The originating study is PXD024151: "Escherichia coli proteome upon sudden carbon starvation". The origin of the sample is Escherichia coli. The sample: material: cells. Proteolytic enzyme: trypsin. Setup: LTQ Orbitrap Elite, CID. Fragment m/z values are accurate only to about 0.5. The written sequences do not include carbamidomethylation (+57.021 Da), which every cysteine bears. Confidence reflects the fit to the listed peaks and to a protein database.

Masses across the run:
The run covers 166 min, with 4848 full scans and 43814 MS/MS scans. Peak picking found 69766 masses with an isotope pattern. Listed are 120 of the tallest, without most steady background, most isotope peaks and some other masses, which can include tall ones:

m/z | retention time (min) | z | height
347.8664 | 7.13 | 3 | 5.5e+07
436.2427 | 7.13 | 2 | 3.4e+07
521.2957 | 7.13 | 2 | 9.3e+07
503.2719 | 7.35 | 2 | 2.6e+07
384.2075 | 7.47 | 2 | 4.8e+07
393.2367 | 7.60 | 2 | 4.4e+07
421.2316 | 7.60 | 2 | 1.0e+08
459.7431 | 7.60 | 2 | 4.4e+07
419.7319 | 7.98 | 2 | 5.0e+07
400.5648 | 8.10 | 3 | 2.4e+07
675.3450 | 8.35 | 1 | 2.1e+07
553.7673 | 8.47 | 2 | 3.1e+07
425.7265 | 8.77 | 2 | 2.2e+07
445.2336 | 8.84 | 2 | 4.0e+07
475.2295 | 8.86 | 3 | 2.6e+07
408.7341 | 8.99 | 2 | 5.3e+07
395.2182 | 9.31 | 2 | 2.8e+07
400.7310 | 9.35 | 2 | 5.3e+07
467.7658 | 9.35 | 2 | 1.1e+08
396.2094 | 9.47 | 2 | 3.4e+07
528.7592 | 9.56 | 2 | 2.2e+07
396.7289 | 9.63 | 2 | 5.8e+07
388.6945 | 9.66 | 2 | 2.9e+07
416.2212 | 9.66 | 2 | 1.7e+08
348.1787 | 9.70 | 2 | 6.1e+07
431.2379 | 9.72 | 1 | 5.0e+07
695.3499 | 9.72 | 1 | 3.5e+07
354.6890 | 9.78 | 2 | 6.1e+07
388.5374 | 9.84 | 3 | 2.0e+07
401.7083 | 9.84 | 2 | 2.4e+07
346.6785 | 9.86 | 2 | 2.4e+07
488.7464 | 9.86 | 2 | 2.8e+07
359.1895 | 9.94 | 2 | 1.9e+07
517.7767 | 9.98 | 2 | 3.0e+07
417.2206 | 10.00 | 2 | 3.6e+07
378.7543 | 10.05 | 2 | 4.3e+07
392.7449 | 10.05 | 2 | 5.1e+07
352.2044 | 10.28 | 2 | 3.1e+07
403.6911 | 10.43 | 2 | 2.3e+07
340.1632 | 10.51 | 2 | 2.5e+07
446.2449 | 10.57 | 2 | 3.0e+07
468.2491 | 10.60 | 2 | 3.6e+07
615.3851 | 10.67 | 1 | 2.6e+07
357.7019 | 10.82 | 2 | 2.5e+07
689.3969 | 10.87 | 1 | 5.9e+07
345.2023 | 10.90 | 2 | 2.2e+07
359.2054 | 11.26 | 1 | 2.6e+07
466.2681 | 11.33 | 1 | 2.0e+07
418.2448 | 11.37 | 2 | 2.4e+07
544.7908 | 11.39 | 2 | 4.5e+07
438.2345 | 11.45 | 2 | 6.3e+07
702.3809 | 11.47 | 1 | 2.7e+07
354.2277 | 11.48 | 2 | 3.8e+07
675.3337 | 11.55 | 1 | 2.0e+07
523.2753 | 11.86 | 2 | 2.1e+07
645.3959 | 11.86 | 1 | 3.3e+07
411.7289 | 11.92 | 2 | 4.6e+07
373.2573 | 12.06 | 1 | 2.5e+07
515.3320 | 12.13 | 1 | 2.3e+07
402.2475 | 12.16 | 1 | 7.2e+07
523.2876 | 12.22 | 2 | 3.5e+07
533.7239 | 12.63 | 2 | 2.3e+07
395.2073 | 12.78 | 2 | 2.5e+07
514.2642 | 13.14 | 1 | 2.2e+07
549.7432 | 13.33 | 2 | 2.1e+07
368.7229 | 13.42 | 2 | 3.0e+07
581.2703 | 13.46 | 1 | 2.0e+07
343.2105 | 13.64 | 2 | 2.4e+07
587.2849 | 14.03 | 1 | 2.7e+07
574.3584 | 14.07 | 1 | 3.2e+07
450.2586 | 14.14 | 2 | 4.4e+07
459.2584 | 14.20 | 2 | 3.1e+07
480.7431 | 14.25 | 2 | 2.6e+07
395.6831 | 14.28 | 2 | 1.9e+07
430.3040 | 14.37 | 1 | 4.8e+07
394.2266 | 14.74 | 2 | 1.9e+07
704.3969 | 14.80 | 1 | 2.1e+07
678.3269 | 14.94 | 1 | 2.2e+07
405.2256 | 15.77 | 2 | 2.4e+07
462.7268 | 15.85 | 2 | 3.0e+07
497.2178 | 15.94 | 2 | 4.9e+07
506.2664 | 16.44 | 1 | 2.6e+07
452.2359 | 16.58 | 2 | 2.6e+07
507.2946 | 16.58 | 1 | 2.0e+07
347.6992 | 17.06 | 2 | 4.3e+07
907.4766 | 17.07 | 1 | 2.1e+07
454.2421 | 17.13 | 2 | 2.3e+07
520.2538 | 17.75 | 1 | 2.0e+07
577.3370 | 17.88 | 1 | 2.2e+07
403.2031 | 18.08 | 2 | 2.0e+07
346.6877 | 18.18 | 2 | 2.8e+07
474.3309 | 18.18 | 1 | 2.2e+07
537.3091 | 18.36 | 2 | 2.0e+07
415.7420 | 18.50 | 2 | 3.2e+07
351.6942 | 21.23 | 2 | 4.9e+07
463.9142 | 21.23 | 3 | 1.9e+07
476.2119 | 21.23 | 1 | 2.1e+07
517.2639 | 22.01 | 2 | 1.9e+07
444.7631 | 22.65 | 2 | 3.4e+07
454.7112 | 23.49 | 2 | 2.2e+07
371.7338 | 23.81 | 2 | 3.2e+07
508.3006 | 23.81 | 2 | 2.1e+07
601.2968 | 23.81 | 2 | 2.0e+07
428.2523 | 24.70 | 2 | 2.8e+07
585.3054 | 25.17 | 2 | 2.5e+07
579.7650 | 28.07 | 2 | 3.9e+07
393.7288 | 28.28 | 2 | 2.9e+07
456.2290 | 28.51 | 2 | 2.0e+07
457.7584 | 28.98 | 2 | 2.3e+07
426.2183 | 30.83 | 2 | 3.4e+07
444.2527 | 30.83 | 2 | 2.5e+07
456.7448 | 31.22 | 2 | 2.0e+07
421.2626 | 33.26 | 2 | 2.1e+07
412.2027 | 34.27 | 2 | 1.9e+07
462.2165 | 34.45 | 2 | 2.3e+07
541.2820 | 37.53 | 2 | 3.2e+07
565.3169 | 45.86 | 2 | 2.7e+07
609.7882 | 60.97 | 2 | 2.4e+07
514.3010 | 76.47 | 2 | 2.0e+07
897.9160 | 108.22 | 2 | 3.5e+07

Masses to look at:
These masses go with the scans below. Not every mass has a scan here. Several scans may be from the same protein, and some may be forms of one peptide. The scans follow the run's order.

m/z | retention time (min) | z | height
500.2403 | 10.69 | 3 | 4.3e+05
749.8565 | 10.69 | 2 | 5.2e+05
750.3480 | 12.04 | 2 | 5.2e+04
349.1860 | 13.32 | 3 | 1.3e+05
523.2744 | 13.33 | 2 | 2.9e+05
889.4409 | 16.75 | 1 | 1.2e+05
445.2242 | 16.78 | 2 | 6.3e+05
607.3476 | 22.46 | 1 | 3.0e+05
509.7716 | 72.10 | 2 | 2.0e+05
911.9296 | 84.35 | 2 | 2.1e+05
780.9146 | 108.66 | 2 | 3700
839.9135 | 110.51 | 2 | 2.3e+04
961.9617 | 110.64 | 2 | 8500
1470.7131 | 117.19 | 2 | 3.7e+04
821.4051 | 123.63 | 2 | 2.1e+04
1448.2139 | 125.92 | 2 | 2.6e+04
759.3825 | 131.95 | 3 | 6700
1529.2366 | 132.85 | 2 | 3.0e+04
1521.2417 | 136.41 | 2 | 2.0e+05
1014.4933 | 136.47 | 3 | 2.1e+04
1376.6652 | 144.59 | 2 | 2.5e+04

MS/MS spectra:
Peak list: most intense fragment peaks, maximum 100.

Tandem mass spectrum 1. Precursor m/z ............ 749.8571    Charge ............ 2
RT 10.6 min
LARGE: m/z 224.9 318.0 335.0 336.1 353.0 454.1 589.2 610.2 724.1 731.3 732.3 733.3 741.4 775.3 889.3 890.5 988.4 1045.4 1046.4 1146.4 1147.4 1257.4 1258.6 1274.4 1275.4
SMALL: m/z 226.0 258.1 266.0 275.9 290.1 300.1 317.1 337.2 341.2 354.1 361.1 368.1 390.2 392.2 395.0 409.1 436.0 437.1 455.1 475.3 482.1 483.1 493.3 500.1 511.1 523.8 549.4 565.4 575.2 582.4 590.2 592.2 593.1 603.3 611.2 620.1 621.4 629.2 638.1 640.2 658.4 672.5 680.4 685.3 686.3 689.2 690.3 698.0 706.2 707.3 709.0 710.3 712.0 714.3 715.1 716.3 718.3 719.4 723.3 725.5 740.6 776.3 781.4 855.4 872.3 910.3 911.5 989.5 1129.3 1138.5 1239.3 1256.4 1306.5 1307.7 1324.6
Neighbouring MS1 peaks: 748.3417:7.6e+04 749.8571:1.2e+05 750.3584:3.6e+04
Peptide: SHQTGVNGENNSVR [secure, 99%]
Fragment ions: {"361.1": "y3 +SVR", "475.3": "y4 +N", "589.2": "y5 +N", "718.3": "y6 +E", "775.3": "y7 +G", "889.3": "y8 +N", "988.4": "y9 +V", "1045.4": "y10 +G", "1146.4": "y11 +T", "1274.4": "y12 +Q", "224.9": "b2 +SH", "353.0": "b3 +Q", "454.1": "b4 +T", "511.1": "b5 +G", "610.2": "b6 +V", "724.1": "b7 +N", "781.4": "b8 +G", "910.3": "b9 +E", "1138.5": "b11 +NN", "1324.6": "b13 +SV", "872.3": "y8-NH3", "1129.3": "y11-NH3", "1256.4": "y12-H2O", "1257.4": "y12-NH3", "335.0": "b3-H2O", "436.0": "b4-H2O", "592.2": "b6-H2O", "1306.5": "b13-H2O", "483.1": "a5", "706.2": "b7-H2O or y13++", "740.6": "parent-H2O++", "354.1": "b3 13C", "455.1": "b4 13C", "590.2": "y5 13C", "611.2": "b6 13C", "719.4": "y6 13C", "776.3": "y7 13C", "890.5": "y8 13C", "911.5": "b9 13C", "989.5": "y9 13C", "1046.4": "y10 13C", "1147.4": "y11 13C", "1258.6": "y12-NH3 13C", "1275.4": "y12 13C"}

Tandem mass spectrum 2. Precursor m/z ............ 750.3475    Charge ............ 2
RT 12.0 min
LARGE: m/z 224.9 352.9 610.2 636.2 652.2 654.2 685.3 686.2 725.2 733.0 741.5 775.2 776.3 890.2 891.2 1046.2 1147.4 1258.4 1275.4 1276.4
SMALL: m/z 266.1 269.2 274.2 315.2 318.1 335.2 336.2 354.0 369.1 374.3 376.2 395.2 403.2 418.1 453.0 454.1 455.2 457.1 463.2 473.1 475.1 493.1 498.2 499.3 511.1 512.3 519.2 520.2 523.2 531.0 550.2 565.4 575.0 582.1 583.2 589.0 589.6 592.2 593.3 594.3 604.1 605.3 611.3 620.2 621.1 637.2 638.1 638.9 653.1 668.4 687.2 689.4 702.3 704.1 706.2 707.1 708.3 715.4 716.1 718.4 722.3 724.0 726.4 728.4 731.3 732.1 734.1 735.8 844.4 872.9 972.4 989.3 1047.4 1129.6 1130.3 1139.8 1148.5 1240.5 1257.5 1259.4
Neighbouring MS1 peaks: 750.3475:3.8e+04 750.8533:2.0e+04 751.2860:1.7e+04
Compared with scan 1, the neutral mass is about 0.98 Da heavier. Shared peaks include that scan's b2, b3, b4, b5, b6, y4 and y7.
Peptide: SHQTGVN(+0.98)GENNSVR [secure, 98%]
Fragment ions: {"274.2": "y2 +VR", "475.1": "y4 +NS", "775.2": "y7 +GEN", "890.2": "y8 +N(+0.98)", "989.3": "y9 +V", "1046.2": "y10 +G", "1147.4": "y11 +T", "1275.4": "y12 +Q", "638.1": "y12++", "224.9": "b2 +SH", "352.9": "b3 +Q", "454.1": "b4 +T", "511.1": "b5 +G", "610.2": "b6 +V", "725.2": "b7 +N(+0.98)", "457.1": "y4-H2O", "1130.3": "y11-NH3", "1257.5": "y12-H2O", "1258.4": "y12-NH3", "493.1": "b5-H2O", "592.2": "b6-H2O", "582.1": "a6", "741.5": "parent-H2O++", "354.0": "b3 13C", "512.3": "b5 13C", "593.3": "b6-H2O 13C", "611.3": "b6 13C", "776.3": "y7 13C", "891.2": "y8 13C", "1047.4": "y10 13C", "1148.5": "y11 13C", "1259.4": "y12-NH3 13C", "1276.4": "y12 13C"}

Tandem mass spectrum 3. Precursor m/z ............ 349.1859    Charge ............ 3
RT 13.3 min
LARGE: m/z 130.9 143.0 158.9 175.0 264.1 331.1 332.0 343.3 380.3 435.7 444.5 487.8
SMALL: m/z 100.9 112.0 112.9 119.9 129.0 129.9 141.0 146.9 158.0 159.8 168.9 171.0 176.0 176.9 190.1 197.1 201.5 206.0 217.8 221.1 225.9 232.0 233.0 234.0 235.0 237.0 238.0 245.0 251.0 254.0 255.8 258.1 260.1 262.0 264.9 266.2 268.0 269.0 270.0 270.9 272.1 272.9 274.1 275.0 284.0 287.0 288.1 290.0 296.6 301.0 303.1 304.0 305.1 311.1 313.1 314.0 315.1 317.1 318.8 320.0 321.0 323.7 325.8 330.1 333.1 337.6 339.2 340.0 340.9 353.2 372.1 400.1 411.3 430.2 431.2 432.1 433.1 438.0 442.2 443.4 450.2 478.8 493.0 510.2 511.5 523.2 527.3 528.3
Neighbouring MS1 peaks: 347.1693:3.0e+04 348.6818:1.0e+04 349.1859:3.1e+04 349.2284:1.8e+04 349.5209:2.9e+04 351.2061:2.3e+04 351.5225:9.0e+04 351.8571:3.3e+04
Peptide: ASQLDEARR [secure, 99%]
Fragment ions: {"175.0": "y1 +R", "331.1": "y2 +R", "201.5": "y3++ +A", "266.2": "y4++ +E", "323.7": "y5++ +D", "380.3": "y6++ +L", "444.5": "y7++ +Q", "487.8": "y8++ +S", "158.9": "b2 +AS", "287.0": "b3 +Q", "400.1": "b4 +L", "269.0": "b3-H2O", "130.9": "a2", "343.3": "parent-H2O+++"}

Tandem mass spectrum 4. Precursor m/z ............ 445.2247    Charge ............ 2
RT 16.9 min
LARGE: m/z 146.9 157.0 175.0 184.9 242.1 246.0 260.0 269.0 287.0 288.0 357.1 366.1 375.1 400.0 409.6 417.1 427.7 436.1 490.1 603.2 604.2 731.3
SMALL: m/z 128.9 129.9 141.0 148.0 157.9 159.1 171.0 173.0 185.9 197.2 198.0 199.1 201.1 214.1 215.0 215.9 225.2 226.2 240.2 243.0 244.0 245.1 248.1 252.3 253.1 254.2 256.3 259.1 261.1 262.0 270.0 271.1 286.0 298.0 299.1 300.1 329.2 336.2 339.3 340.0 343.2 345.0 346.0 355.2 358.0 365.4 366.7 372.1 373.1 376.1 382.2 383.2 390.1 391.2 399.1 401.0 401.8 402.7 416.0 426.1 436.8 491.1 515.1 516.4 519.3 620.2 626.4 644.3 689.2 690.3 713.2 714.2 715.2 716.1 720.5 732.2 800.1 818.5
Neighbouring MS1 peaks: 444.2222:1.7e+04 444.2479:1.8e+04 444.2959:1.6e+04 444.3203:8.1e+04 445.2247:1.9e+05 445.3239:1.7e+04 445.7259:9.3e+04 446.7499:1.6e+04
Against scan 3, this peptide measures about 156.10 Da lighter. The peaks in common include scan 3's b2, b3, b4 and y1. Moved by the same mass, divided by the ion's charge: that scan's y7++ to 366.1 (y6++ here), y8++ to 409.6 (y7++ here).
Peptide: ASQLDEAR [secure, 99%]
Fragment ions: {"175.0": "y1 +R", "246.0": "y2 +A", "375.1": "y3 +E", "490.1": "y4 +D", "603.2": "y5 +L", "731.3": "y6 +Q", "366.1": "y6++", "409.6": "y7++ +S", "159.1": "b2 +AS", "287.0": "b3 +Q", "400.0": "b4 +L", "515.1": "b5 +D", "644.3": "b6 +E", "715.2": "b7 +A", "157.0": "y1-H2O", "714.2": "y6-NH3", "141.0": "b2-H2O", "269.0": "b3-H2O", "382.2": "b4-H2O", "372.1": "a4", "357.1": "y3-H2O or y6-H2O++", "436.1": "parent-H2O++", "376.1": "y3 13C", "401.0": "b4 13C", "491.1": "y4 13C", "604.2": "y5 13C", "716.1": "b7 13C", "732.2": "y6 13C"}

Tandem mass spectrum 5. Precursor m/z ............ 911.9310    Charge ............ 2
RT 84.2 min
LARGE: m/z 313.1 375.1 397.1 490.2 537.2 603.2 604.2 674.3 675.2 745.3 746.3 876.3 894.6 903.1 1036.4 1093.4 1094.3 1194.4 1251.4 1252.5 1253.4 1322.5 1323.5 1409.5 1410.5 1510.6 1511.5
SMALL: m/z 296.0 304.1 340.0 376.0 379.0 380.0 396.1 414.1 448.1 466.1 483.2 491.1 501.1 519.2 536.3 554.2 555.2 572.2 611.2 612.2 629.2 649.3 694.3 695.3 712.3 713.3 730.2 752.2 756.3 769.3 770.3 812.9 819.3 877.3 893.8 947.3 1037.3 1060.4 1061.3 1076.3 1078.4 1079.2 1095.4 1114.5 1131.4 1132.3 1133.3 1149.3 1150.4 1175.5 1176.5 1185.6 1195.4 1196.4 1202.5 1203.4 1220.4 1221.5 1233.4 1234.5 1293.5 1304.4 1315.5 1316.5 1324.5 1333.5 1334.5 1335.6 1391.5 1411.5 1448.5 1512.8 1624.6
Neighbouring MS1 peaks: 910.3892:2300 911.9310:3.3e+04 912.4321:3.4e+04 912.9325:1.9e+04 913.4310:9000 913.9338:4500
Peptide: QAITSAGTGCMAALDAER [secure, 99%]
Fragment ions: {"304.1": "y2 +ER", "375.1": "y3 +A", "490.2": "y4 +D", "603.2": "y5 +L", "674.3": "y6 +A", "745.3": "y7 +A", "876.3": "y8 +M", "1036.4": "y9 +C", "1093.4": "y10 +G", "1194.4": "y11 +T", "1251.4": "y12 +G", "1322.5": "y13 +A", "1409.5": "y14 +S", "1510.6": "y15 +T", "313.1": "b3 +QAI", "414.1": "b4 +T", "501.1": "b5 +S", "572.2": "b6 +A", "629.2": "b7 +G", "730.2": "b8 +T", "947.3": "b10 +GC", "1078.4": "b11 +M", "1149.3": "b12 +A", "1220.4": "b13 +A", "1333.5": "b14 +L", "1448.5": "b15 +D", "1076.3": "y10-NH3", "1233.4": "y12-H2O", "1304.4": "y13-H2O", "1391.5": "y14-H2O", "296.0": "b3-NH3", "396.1": "b4-H2O", "397.1": "b4-NH3", "483.2": "b5-H2O", "554.2": "b6-H2O", "611.2": "b7-H2O", "612.2": "b7-NH3", "712.3": "b8-H2O", "713.3": "b8-NH3", "769.3": "b9-H2O", "1060.4": "b11-H2O", "1131.4": "b12-H2O", "1132.3": "b12-NH3", "1202.5": "b13-H2O", "1203.4": "b13-NH3", "1315.5": "b14-H2O", "903.1": "parent-H2O++", "376.0": "y3 13C", "491.1": "y4 13C", "604.2": "y5 13C", "675.2": "y6 13C", "746.3": "y7 13C", "877.3": "y8 13C", "1037.3": "y9 13C", "1079.2": "b11 13C", "1094.3": "y10 13C", "1133.3": "b12-NH3 13C", "1150.4": "b12 13C", "1195.4": "y11 13C", "1221.5": "b13 13C", "1252.5": "y12 13C", "1323.5": "y13 13C", "1334.5": "b14 13C", "1410.5": "y14 13C", "1511.5": "y15 13C"}

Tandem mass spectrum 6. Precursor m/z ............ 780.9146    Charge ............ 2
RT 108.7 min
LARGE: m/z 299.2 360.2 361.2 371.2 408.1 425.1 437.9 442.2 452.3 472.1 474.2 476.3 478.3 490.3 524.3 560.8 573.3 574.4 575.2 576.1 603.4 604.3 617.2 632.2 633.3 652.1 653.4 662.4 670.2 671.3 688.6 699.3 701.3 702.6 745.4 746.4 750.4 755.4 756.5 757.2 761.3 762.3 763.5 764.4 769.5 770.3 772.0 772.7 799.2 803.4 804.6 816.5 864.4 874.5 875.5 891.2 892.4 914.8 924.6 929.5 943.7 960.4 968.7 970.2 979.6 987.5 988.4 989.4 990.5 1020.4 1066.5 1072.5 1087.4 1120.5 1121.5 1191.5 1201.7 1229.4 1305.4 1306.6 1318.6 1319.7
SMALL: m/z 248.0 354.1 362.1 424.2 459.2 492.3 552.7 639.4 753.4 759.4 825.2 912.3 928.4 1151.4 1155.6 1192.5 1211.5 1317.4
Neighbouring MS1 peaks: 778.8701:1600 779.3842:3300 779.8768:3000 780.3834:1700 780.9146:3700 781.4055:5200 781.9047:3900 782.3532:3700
Peptide: QAVLEQFLGTNGQR [secure, 99%]
Fragment ions: {"360.2": "y3 +GQR", "474.2": "y4 +N", "575.2": "y5 +T", "632.2": "y6 +G", "745.4": "y7 +L", "892.4": "y8 +F", "1020.4": "y9 +Q", "299.2": "b3 +QAV", "816.5": "b7", "929.5": "b8 +L", "1087.4": "b10 +GT", "1201.7": "b11 +N", "524.3": "b5-NH3", "652.1": "b6-NH3", "772.0": "parent-H2O++", "576.1": "y5 13C"}

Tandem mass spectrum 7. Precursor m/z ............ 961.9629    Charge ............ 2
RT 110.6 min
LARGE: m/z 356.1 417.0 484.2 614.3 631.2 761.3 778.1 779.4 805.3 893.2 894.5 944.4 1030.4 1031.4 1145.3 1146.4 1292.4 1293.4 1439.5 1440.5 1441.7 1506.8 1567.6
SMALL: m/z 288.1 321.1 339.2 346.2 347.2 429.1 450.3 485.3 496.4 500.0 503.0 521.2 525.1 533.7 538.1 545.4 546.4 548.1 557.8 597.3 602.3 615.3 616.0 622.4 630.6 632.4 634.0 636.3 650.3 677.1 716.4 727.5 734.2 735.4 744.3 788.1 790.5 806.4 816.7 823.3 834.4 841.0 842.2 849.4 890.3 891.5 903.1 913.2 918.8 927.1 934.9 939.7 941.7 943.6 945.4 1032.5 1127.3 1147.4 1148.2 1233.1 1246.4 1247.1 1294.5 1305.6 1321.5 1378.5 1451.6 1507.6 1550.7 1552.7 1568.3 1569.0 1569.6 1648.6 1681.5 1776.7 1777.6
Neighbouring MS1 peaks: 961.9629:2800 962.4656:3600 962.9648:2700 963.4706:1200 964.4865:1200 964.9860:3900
Peptide: NQIQFFDPQQMEAAQK [secure, 99%]
Fragment ions: {"346.2": "y3 +AQK", "417.0": "y4 +A", "677.1": "y6 +ME", "805.3": "y7 +Q", "1030.4": "y9 +PQ", "1145.3": "y10 +D", "1292.4": "y11 +F", "1439.5": "y12 +F", "1567.6": "y13 +Q", "356.1": "b3 +NQI", "484.2": "b4 +Q", "631.2": "b5 +F", "778.1": "b6 +F", "893.2": "b7 +D", "1246.4": "b10 +PQQ", "1648.6": "b14", "1776.7": "b15 +Q", "1127.3": "y10-H2O", "339.2": "b3-NH3", "614.3": "b5-NH3", "761.3": "b6-NH3", "485.3": "b4 13C", "615.3": "b5-NH3 13C", "806.4": "y7 13C", "1031.4": "y9 13C", "1146.4": "y10 13C", "1293.4": "y11 13C", "1440.5": "y12 13C", "1777.6": "b15 13C"}

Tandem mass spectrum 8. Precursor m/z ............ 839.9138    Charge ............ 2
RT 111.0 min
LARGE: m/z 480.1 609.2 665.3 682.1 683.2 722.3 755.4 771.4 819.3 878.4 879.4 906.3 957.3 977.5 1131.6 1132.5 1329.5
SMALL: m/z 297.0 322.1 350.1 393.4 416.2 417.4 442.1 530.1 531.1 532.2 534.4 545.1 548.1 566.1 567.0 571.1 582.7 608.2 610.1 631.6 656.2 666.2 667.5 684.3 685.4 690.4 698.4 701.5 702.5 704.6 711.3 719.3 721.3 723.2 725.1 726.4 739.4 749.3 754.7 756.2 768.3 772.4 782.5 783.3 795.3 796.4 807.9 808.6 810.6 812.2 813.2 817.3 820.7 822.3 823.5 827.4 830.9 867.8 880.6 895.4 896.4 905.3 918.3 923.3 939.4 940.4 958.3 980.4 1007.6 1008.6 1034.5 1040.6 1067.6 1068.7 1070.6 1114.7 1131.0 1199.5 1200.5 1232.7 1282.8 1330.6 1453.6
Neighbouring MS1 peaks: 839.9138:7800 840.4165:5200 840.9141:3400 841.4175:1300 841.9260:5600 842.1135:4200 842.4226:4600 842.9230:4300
Peptide: YGEPTPQALLESAM(+15.99)R [secure, 99%]
Fragment ions: {"480.1": "y4", "609.2": "y5 +E", "722.3": "y6 +L", "906.3": "y8 +AL", "1034.5": "y9 +Q", "1131.6": "y10 +P", "566.1": "y10++", "1329.5": "y12 +PT", "665.3": "y12++", "350.1": "b3 +YGE", "548.1": "b5 +PT", "957.3": "b9", "1070.6": "b10 +L", "1199.5": "b11 +E", "817.3": "y7-H2O", "530.1": "b5-H2O", "939.4": "b9-H2O", "830.9": "parent-H2O++", "610.1": "y5 13C", "723.2": "y6 13C", "958.3": "b9 13C", "1132.5": "y10 13C", "1200.5": "b11 13C", "1330.6": "y12 13C"}

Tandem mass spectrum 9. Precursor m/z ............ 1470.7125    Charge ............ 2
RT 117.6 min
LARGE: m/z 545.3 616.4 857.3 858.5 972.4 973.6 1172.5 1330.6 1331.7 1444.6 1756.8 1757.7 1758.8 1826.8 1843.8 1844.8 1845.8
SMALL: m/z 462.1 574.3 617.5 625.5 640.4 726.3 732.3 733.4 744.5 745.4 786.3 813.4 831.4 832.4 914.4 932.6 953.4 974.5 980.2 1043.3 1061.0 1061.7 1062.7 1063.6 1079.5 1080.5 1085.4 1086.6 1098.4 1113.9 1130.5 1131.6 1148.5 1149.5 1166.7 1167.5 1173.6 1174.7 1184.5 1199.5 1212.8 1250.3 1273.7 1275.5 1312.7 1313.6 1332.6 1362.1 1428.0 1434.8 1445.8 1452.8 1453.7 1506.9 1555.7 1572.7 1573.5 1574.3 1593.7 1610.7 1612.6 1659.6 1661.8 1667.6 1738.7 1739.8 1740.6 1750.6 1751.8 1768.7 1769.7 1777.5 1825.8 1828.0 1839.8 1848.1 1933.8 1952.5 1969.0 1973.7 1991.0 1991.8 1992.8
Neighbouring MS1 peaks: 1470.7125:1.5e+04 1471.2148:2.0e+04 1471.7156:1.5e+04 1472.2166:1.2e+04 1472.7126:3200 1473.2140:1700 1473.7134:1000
Peptide: VGTSTAGSGMTFSPSQNGTSLDLQAGLEAR [secure, 99%]
Fragment ions: {"545.3": "y5", "616.4": "y6 +A", "744.5": "y7 +Q", "857.3": "y8 +L", "972.4": "y9 +D", "1085.4": "y10 +L", "1172.5": "y11 +S", "1273.7": "y12 +T", "1330.6": "y13 +G", "1444.6": "y14 +N", "1572.7": "y15 +Q", "1756.8": "y17 +PS", "1843.8": "y18 +S", "1991.0": "y19 +F", "1212.8": "y24++", "574.3": "b7", "1184.5": "b13", "1610.7": "b17", "1667.6": "b18 +G", "1768.7": "b19 +T", "1969.0": "b21 +SL", "726.3": "y7-H2O", "1312.7": "y13-H2O", "1555.7": "y15-NH3", "1738.7": "y17-H2O", "1739.8": "y17-NH3", "1825.8": "y18-H2O", "1826.8": "y18-NH3", "831.4": "b10-H2O", "1079.5": "b12-H2O", "1166.7": "b13-H2O", "1593.7": "b17-NH3", "1750.6": "b19-H2O", "617.5": "y6 13C", "745.4": "y7 13C", "858.5": "y8 13C", "1080.5": "b12-H2O 13C", "1167.5": "b13-H2O 13C", "1173.6": "y11 13C", "1331.7": "y13 13C", "1740.6": "y17-NH3 13C", "1757.7": "y17 13C", "1769.7": "b19 13C", "1828.0": "y18-NH3 13C", "1844.8": "y18 13C", "1991.8": "y19 13C"}

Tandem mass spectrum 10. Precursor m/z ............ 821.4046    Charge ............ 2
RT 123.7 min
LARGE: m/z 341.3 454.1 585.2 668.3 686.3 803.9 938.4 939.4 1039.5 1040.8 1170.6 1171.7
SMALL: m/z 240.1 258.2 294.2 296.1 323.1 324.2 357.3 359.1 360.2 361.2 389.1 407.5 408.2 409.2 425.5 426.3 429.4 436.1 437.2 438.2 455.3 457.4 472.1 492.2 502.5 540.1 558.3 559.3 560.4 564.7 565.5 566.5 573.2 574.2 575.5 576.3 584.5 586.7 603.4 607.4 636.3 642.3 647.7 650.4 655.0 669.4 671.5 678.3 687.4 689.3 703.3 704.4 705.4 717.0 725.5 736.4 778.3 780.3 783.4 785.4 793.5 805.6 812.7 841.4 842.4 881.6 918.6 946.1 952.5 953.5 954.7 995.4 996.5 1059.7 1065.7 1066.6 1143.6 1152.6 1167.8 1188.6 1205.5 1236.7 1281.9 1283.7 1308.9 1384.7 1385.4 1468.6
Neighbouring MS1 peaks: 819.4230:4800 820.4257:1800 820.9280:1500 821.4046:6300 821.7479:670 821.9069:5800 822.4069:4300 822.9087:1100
Peptide: EQTLMTPYLQFDR [secure, 99%]
Fragment ions: {"437.2": "y3 +FDR", "678.3": "y5 +LQ", "841.4": "y6 +Y", "938.4": "y7 +P", "1039.5": "y8 +T", "1170.6": "y9 +M", "1283.7": "y10 +L", "1384.7": "y11 +T", "258.2": "b2 +EQ", "359.1": "b3 +T", "603.4": "b5 +LM", "704.4": "b6 +T", "1205.5": "b10", "1152.6": "y9-H2O", "240.1": "b2-H2O", "341.3": "b3-H2O", "454.1": "b4-H2O", "585.2": "b5-H2O", "686.3": "b6-H2O", "783.4": "b7-H2O", "1188.6": "b10-NH3", "438.2": "y3 13C", "705.4": "b6 13C", "842.4": "y6 13C", "939.4": "y7 13C", "1171.7": "y9 13C"}

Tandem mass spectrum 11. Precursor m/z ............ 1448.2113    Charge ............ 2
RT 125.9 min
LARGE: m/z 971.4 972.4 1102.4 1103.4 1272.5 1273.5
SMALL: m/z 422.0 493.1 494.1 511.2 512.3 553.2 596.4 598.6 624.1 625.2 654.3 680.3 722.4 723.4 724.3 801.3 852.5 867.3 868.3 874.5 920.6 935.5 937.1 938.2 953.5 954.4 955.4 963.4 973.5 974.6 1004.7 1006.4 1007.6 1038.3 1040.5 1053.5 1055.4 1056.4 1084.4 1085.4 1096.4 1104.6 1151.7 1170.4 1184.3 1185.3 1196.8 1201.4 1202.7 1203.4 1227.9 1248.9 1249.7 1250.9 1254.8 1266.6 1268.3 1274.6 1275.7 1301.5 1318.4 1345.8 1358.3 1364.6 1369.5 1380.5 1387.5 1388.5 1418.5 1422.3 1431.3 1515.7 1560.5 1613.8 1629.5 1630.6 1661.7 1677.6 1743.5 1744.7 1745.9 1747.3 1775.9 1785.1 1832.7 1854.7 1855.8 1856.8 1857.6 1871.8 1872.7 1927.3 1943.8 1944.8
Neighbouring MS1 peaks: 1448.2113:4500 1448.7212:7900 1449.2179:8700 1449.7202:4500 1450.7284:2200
Peptide: (-17.03)-QLQSALVETAQNNQDAVMPGYTHLQR [secure, 99%]
Fragment ions: {"553.2": "y4", "654.3": "y5 +T", "971.4": "y8 +PGY", "1102.4": "y9 +M", "1201.4": "y10 +V", "1272.5": "y11 +A", "1387.5": "y12 +D", "1515.7": "y13 +Q", "1629.5": "y14 +N", "1871.8": "y16 +QN", "511.2": "b5", "624.1": "b6 +L", "723.4": "b7 +V", "852.5": "b8 +E", "1266.6": "b12", "1380.5": "b13 +N", "954.4": "y8-NH3", "1084.4": "y9-H2O", "1085.4": "y9-NH3", "1369.5": "y12-H2O", "1854.7": "y16-NH3", "422.0": "b4-H2O", "493.1": "b5-H2O", "1006.4": "b10-H2O", "1677.6": "b16-NH3", "724.3": "b7 13C", "955.4": "y8-NH3 13C", "972.4": "y8 13C", "1103.4": "y9 13C", "1273.5": "y11 13C", "1388.5": "y12 13C", "1855.8": "y16-NH3 13C", "1872.7": "y16 13C"}

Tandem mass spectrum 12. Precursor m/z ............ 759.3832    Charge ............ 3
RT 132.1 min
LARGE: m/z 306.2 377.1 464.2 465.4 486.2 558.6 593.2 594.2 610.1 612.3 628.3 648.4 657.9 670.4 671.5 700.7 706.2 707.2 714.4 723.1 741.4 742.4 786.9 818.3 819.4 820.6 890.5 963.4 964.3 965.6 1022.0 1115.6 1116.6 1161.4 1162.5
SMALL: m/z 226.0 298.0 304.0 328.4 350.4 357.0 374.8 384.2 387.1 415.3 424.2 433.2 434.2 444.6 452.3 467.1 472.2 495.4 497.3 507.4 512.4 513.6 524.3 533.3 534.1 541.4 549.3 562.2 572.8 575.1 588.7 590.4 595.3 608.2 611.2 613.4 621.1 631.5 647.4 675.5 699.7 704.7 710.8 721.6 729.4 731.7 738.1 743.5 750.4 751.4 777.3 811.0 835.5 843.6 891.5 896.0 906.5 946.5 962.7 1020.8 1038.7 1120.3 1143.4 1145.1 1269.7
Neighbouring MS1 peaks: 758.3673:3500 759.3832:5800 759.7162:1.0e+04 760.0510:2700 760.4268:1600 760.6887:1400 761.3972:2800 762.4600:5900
Peptide: DLQEKYGEPTPQALLESAMR [secure, 99%]
Fragment ions: {"306.2": "y2 +MR", "377.1": "y3 +A", "464.2": "y4 +S", "593.2": "y5 +E", "706.2": "y6 +L", "819.4": "y7 +L", "890.5": "y8 +A", "1115.6": "y10 +PQ", "558.6": "y10++", "750.4": "y14++", "896.0": "y16++ +KY", "486.2": "b4", "777.3": "b6 +KY", "963.4": "b8 +GE", "1161.4": "b10 +PT", "729.4": "b13++ +PQA", "465.4": "y4 13C", "594.2": "y5 13C", "891.5": "y8 13C", "964.3": "b8 13C", "1162.5": "b10 13C"}

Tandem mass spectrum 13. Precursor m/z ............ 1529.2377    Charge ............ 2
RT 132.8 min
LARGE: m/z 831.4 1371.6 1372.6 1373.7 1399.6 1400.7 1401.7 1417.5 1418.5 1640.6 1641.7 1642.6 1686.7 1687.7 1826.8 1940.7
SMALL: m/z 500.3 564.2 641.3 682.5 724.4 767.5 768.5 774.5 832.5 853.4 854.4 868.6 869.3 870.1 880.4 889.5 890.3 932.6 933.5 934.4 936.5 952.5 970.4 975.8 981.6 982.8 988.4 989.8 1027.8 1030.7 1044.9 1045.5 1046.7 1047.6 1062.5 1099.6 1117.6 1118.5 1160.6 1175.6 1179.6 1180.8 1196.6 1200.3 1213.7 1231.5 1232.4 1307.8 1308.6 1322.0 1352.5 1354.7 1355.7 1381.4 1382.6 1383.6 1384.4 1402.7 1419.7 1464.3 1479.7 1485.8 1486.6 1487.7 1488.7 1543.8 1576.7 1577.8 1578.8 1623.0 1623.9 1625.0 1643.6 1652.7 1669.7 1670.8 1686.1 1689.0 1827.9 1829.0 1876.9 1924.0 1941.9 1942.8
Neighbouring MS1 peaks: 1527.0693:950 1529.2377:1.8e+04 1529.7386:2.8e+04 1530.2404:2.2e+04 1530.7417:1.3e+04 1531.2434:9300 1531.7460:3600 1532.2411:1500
Peptide: GGQLTTTTEVENWPGDPNDLTGPLLM(+15.99)ER [secure, 99%]
Fragment ions: {"564.2": "y4", "774.5": "y6 +PL", "831.4": "y7 +G", "932.6": "y8 +T", "1045.5": "y9 +L", "1160.6": "y10 +D", "1371.6": "y12 +PN", "1486.6": "y13 +D", "1640.6": "y15 +PG", "1826.8": "y16 +W", "1940.7": "y17 +N", "889.5": "b9", "988.4": "b10 +V", "1117.6": "b11 +E", "1231.5": "b12 +N", "1417.5": "b13 +W", "1686.7": "b16 +PGD", "641.3": "b7-H2O", "970.4": "b10-H2O", "1399.6": "b13-H2O", "1400.7": "b13-NH3", "1669.7": "b16-NH3", "832.5": "y7 13C", "933.5": "y8 13C", "1046.7": "y9 13C", "1232.4": "b12 13C", "1372.6": "y12 13C", "1401.7": "b13-NH3 13C", "1418.5": "b13 13C", "1487.7": "y13 13C", "1641.7": "y15 13C", "1687.7": "b16 13C", "1827.9": "y16 13C", "1941.9": "y17 13C"}

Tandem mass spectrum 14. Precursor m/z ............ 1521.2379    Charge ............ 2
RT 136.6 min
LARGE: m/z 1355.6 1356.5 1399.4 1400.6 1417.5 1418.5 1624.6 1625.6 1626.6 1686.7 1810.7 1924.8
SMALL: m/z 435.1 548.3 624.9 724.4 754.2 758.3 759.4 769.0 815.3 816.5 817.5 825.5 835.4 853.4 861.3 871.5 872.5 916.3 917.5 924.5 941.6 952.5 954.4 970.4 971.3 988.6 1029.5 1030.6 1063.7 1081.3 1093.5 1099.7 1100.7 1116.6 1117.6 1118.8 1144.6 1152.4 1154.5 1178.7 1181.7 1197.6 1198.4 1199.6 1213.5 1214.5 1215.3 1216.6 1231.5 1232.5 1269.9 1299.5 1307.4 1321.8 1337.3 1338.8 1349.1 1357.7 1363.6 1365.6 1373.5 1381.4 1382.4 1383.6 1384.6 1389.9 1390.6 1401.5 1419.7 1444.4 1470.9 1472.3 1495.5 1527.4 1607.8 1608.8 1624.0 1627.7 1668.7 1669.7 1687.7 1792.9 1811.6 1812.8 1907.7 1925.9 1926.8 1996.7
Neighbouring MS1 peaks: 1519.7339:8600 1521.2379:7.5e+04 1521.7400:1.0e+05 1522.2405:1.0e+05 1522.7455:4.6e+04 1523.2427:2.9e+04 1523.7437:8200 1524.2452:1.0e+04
Against scan 13, the neutral mass is about 16.00 Da lighter. Recurring here: scan 13's b12, b13 and b16. Shifted by that mass: scan 13's y6 to 758.3, y7 to 815.3, y8 to 916.3, y9 to 1029.5, y10 to 1144.6.
Peptide: GGQLTTTTEVENWPGDPNDLTGPLLMER [secure, 99%]
Fragment ions: {"435.1": "y3 +MER", "758.3": "y6 +PLL", "815.3": "y7 +G", "916.3": "y8 +T", "1029.5": "y9 +L", "1144.6": "y10 +D", "1355.6": "y12 +PN", "1624.6": "y15 +PGD", "1810.7": "y16 +W", "1924.8": "y17 +N", "1231.5": "b12", "1417.5": "b13 +W", "1686.7": "b16 +PGD", "1907.7": "y17-NH3", "970.4": "b10-H2O", "1213.5": "b12-H2O", "1214.5": "b12-NH3", "1668.7": "b16-H2O", "1669.7": "b16-NH3", "861.3": "a9", "1400.6": "b13-NH3 or y25++", "1030.6": "y9 13C", "1215.3": "b12-NH3 13C", "1232.5": "b12 13C", "1356.5": "y12 13C", "1418.5": "b13 13C", "1625.6": "y15 13C", "1687.7": "b16 13C", "1811.6": "y16 13C", "1925.9": "y17 13C"}

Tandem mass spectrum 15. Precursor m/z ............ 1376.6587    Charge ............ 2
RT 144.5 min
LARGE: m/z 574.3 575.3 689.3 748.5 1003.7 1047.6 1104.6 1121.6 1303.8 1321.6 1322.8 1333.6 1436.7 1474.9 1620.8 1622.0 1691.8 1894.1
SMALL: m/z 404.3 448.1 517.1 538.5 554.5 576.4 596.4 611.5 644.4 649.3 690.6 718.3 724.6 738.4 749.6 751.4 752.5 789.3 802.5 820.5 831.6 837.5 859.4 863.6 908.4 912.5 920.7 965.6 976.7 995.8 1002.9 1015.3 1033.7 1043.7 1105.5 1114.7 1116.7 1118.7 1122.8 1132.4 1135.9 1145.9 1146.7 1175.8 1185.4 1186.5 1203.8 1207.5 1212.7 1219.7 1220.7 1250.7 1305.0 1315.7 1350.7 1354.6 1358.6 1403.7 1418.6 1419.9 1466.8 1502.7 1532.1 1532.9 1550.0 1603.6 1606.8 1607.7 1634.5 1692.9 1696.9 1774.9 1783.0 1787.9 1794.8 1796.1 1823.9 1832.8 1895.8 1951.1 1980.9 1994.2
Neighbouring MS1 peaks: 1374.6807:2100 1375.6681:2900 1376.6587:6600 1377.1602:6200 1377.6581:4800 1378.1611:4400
Peptide: (-17.03)-QAITSAGTGCMAALDAERYLDGLADAK [secure, 99%]
Fragment ions: {"404.3": "y4", "574.3": "y6 +GL", "689.3": "y7 +D", "802.5": "y8 +L", "965.6": "y9 +Y", "1121.6": "y10 +R", "1250.7": "y11 +E", "1321.6": "y12 +A", "1436.7": "y13 +D", "1620.8": "y15 +AL", "1691.8": "y16 +A", "1132.4": "b12", "1502.7": "b16", "1787.9": "b18 +ER", "1118.7": "b22++", "1185.4": "b13-H2O", "1303.8": "b26++ or y12-H2O", "575.3": "y6 13C", "1122.8": "y10 13C", "1322.8": "y12 13C", "1692.9": "y16 13C"}

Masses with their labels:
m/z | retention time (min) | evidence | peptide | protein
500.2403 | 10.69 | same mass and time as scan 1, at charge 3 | SHQTGVNGENNSVR | flu
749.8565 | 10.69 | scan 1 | SHQTGVNGENNSVR | flu
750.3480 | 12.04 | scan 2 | SHQTGVN(+0.98)GENNSVR | flu
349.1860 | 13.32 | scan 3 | ASQLDEARR | ispG
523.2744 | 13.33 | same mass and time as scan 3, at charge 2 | ASQLDEARR | ispG
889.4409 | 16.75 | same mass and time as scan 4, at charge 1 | ASQLDEAR | ispG
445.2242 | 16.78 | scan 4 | ASQLDEAR | ispG
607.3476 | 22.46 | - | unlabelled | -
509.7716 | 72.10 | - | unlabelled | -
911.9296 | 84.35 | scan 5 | QAITSAGTGCMAALDAER | trxB
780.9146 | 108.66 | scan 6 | QAVLEQFLGTNGQR | coaA
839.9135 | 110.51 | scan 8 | YGEPTPQALLESAM(+15.99)R | ispG
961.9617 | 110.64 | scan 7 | NQIQFFDPQQMEAAQK | pdeK
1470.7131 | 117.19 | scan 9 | VGTSTAGSGMTFSPSQNGTSLDLQAGLEAR | flu
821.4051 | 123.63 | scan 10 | EQTLMTPYLQFDR | coaA
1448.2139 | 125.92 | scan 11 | (-17.03)-QLQSALVETAQNNQDAVMPGYTHLQR | argH
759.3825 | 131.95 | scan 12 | DLQEKYGEPTPQALLESAMR | ispG
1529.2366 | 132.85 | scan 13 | GGQLTTTTEVENWPGDPNDLTGPLLM(+15.99)ER | trxB
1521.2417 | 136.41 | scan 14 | GGQLTTTTEVENWPGDPNDLTGPLLMER | trxB
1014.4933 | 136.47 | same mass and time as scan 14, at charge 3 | GGQLTTTTEVENWPGDPNDLTGPLLMER | trxB
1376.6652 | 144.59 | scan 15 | (-17.03)-QAITSAGTGCMAALDAERYLDGLADAK | trxB

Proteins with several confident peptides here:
- Scans 1, 2 and 9: 2 peptides of Antigen 43 (flu, P39180). These scans cover residues 732-745 and 975-1004 of its 1039 residues.
- Scans 3, 4, 8 and 12: 4 peptides of 4-hydroxy-3-methylbut-2-en-1-yl diphosphate synthase (flavodoxin) (ispG, P62622). These scans cover residues 144-163 and 356-364 of its 372 residues.
- Scans 5, 13, 14 and 15: 3 peptides of Thioredoxin reductase (trxB, P0A9P5). These scans cover residues 41-68 and 295-321 of its 321 residues.
- Scans 6 and 10: 2 peptides of Pantothenate kinase (coaA, P0A6I5). These scans cover residues 5-17 and 73-86 of its 316 residues.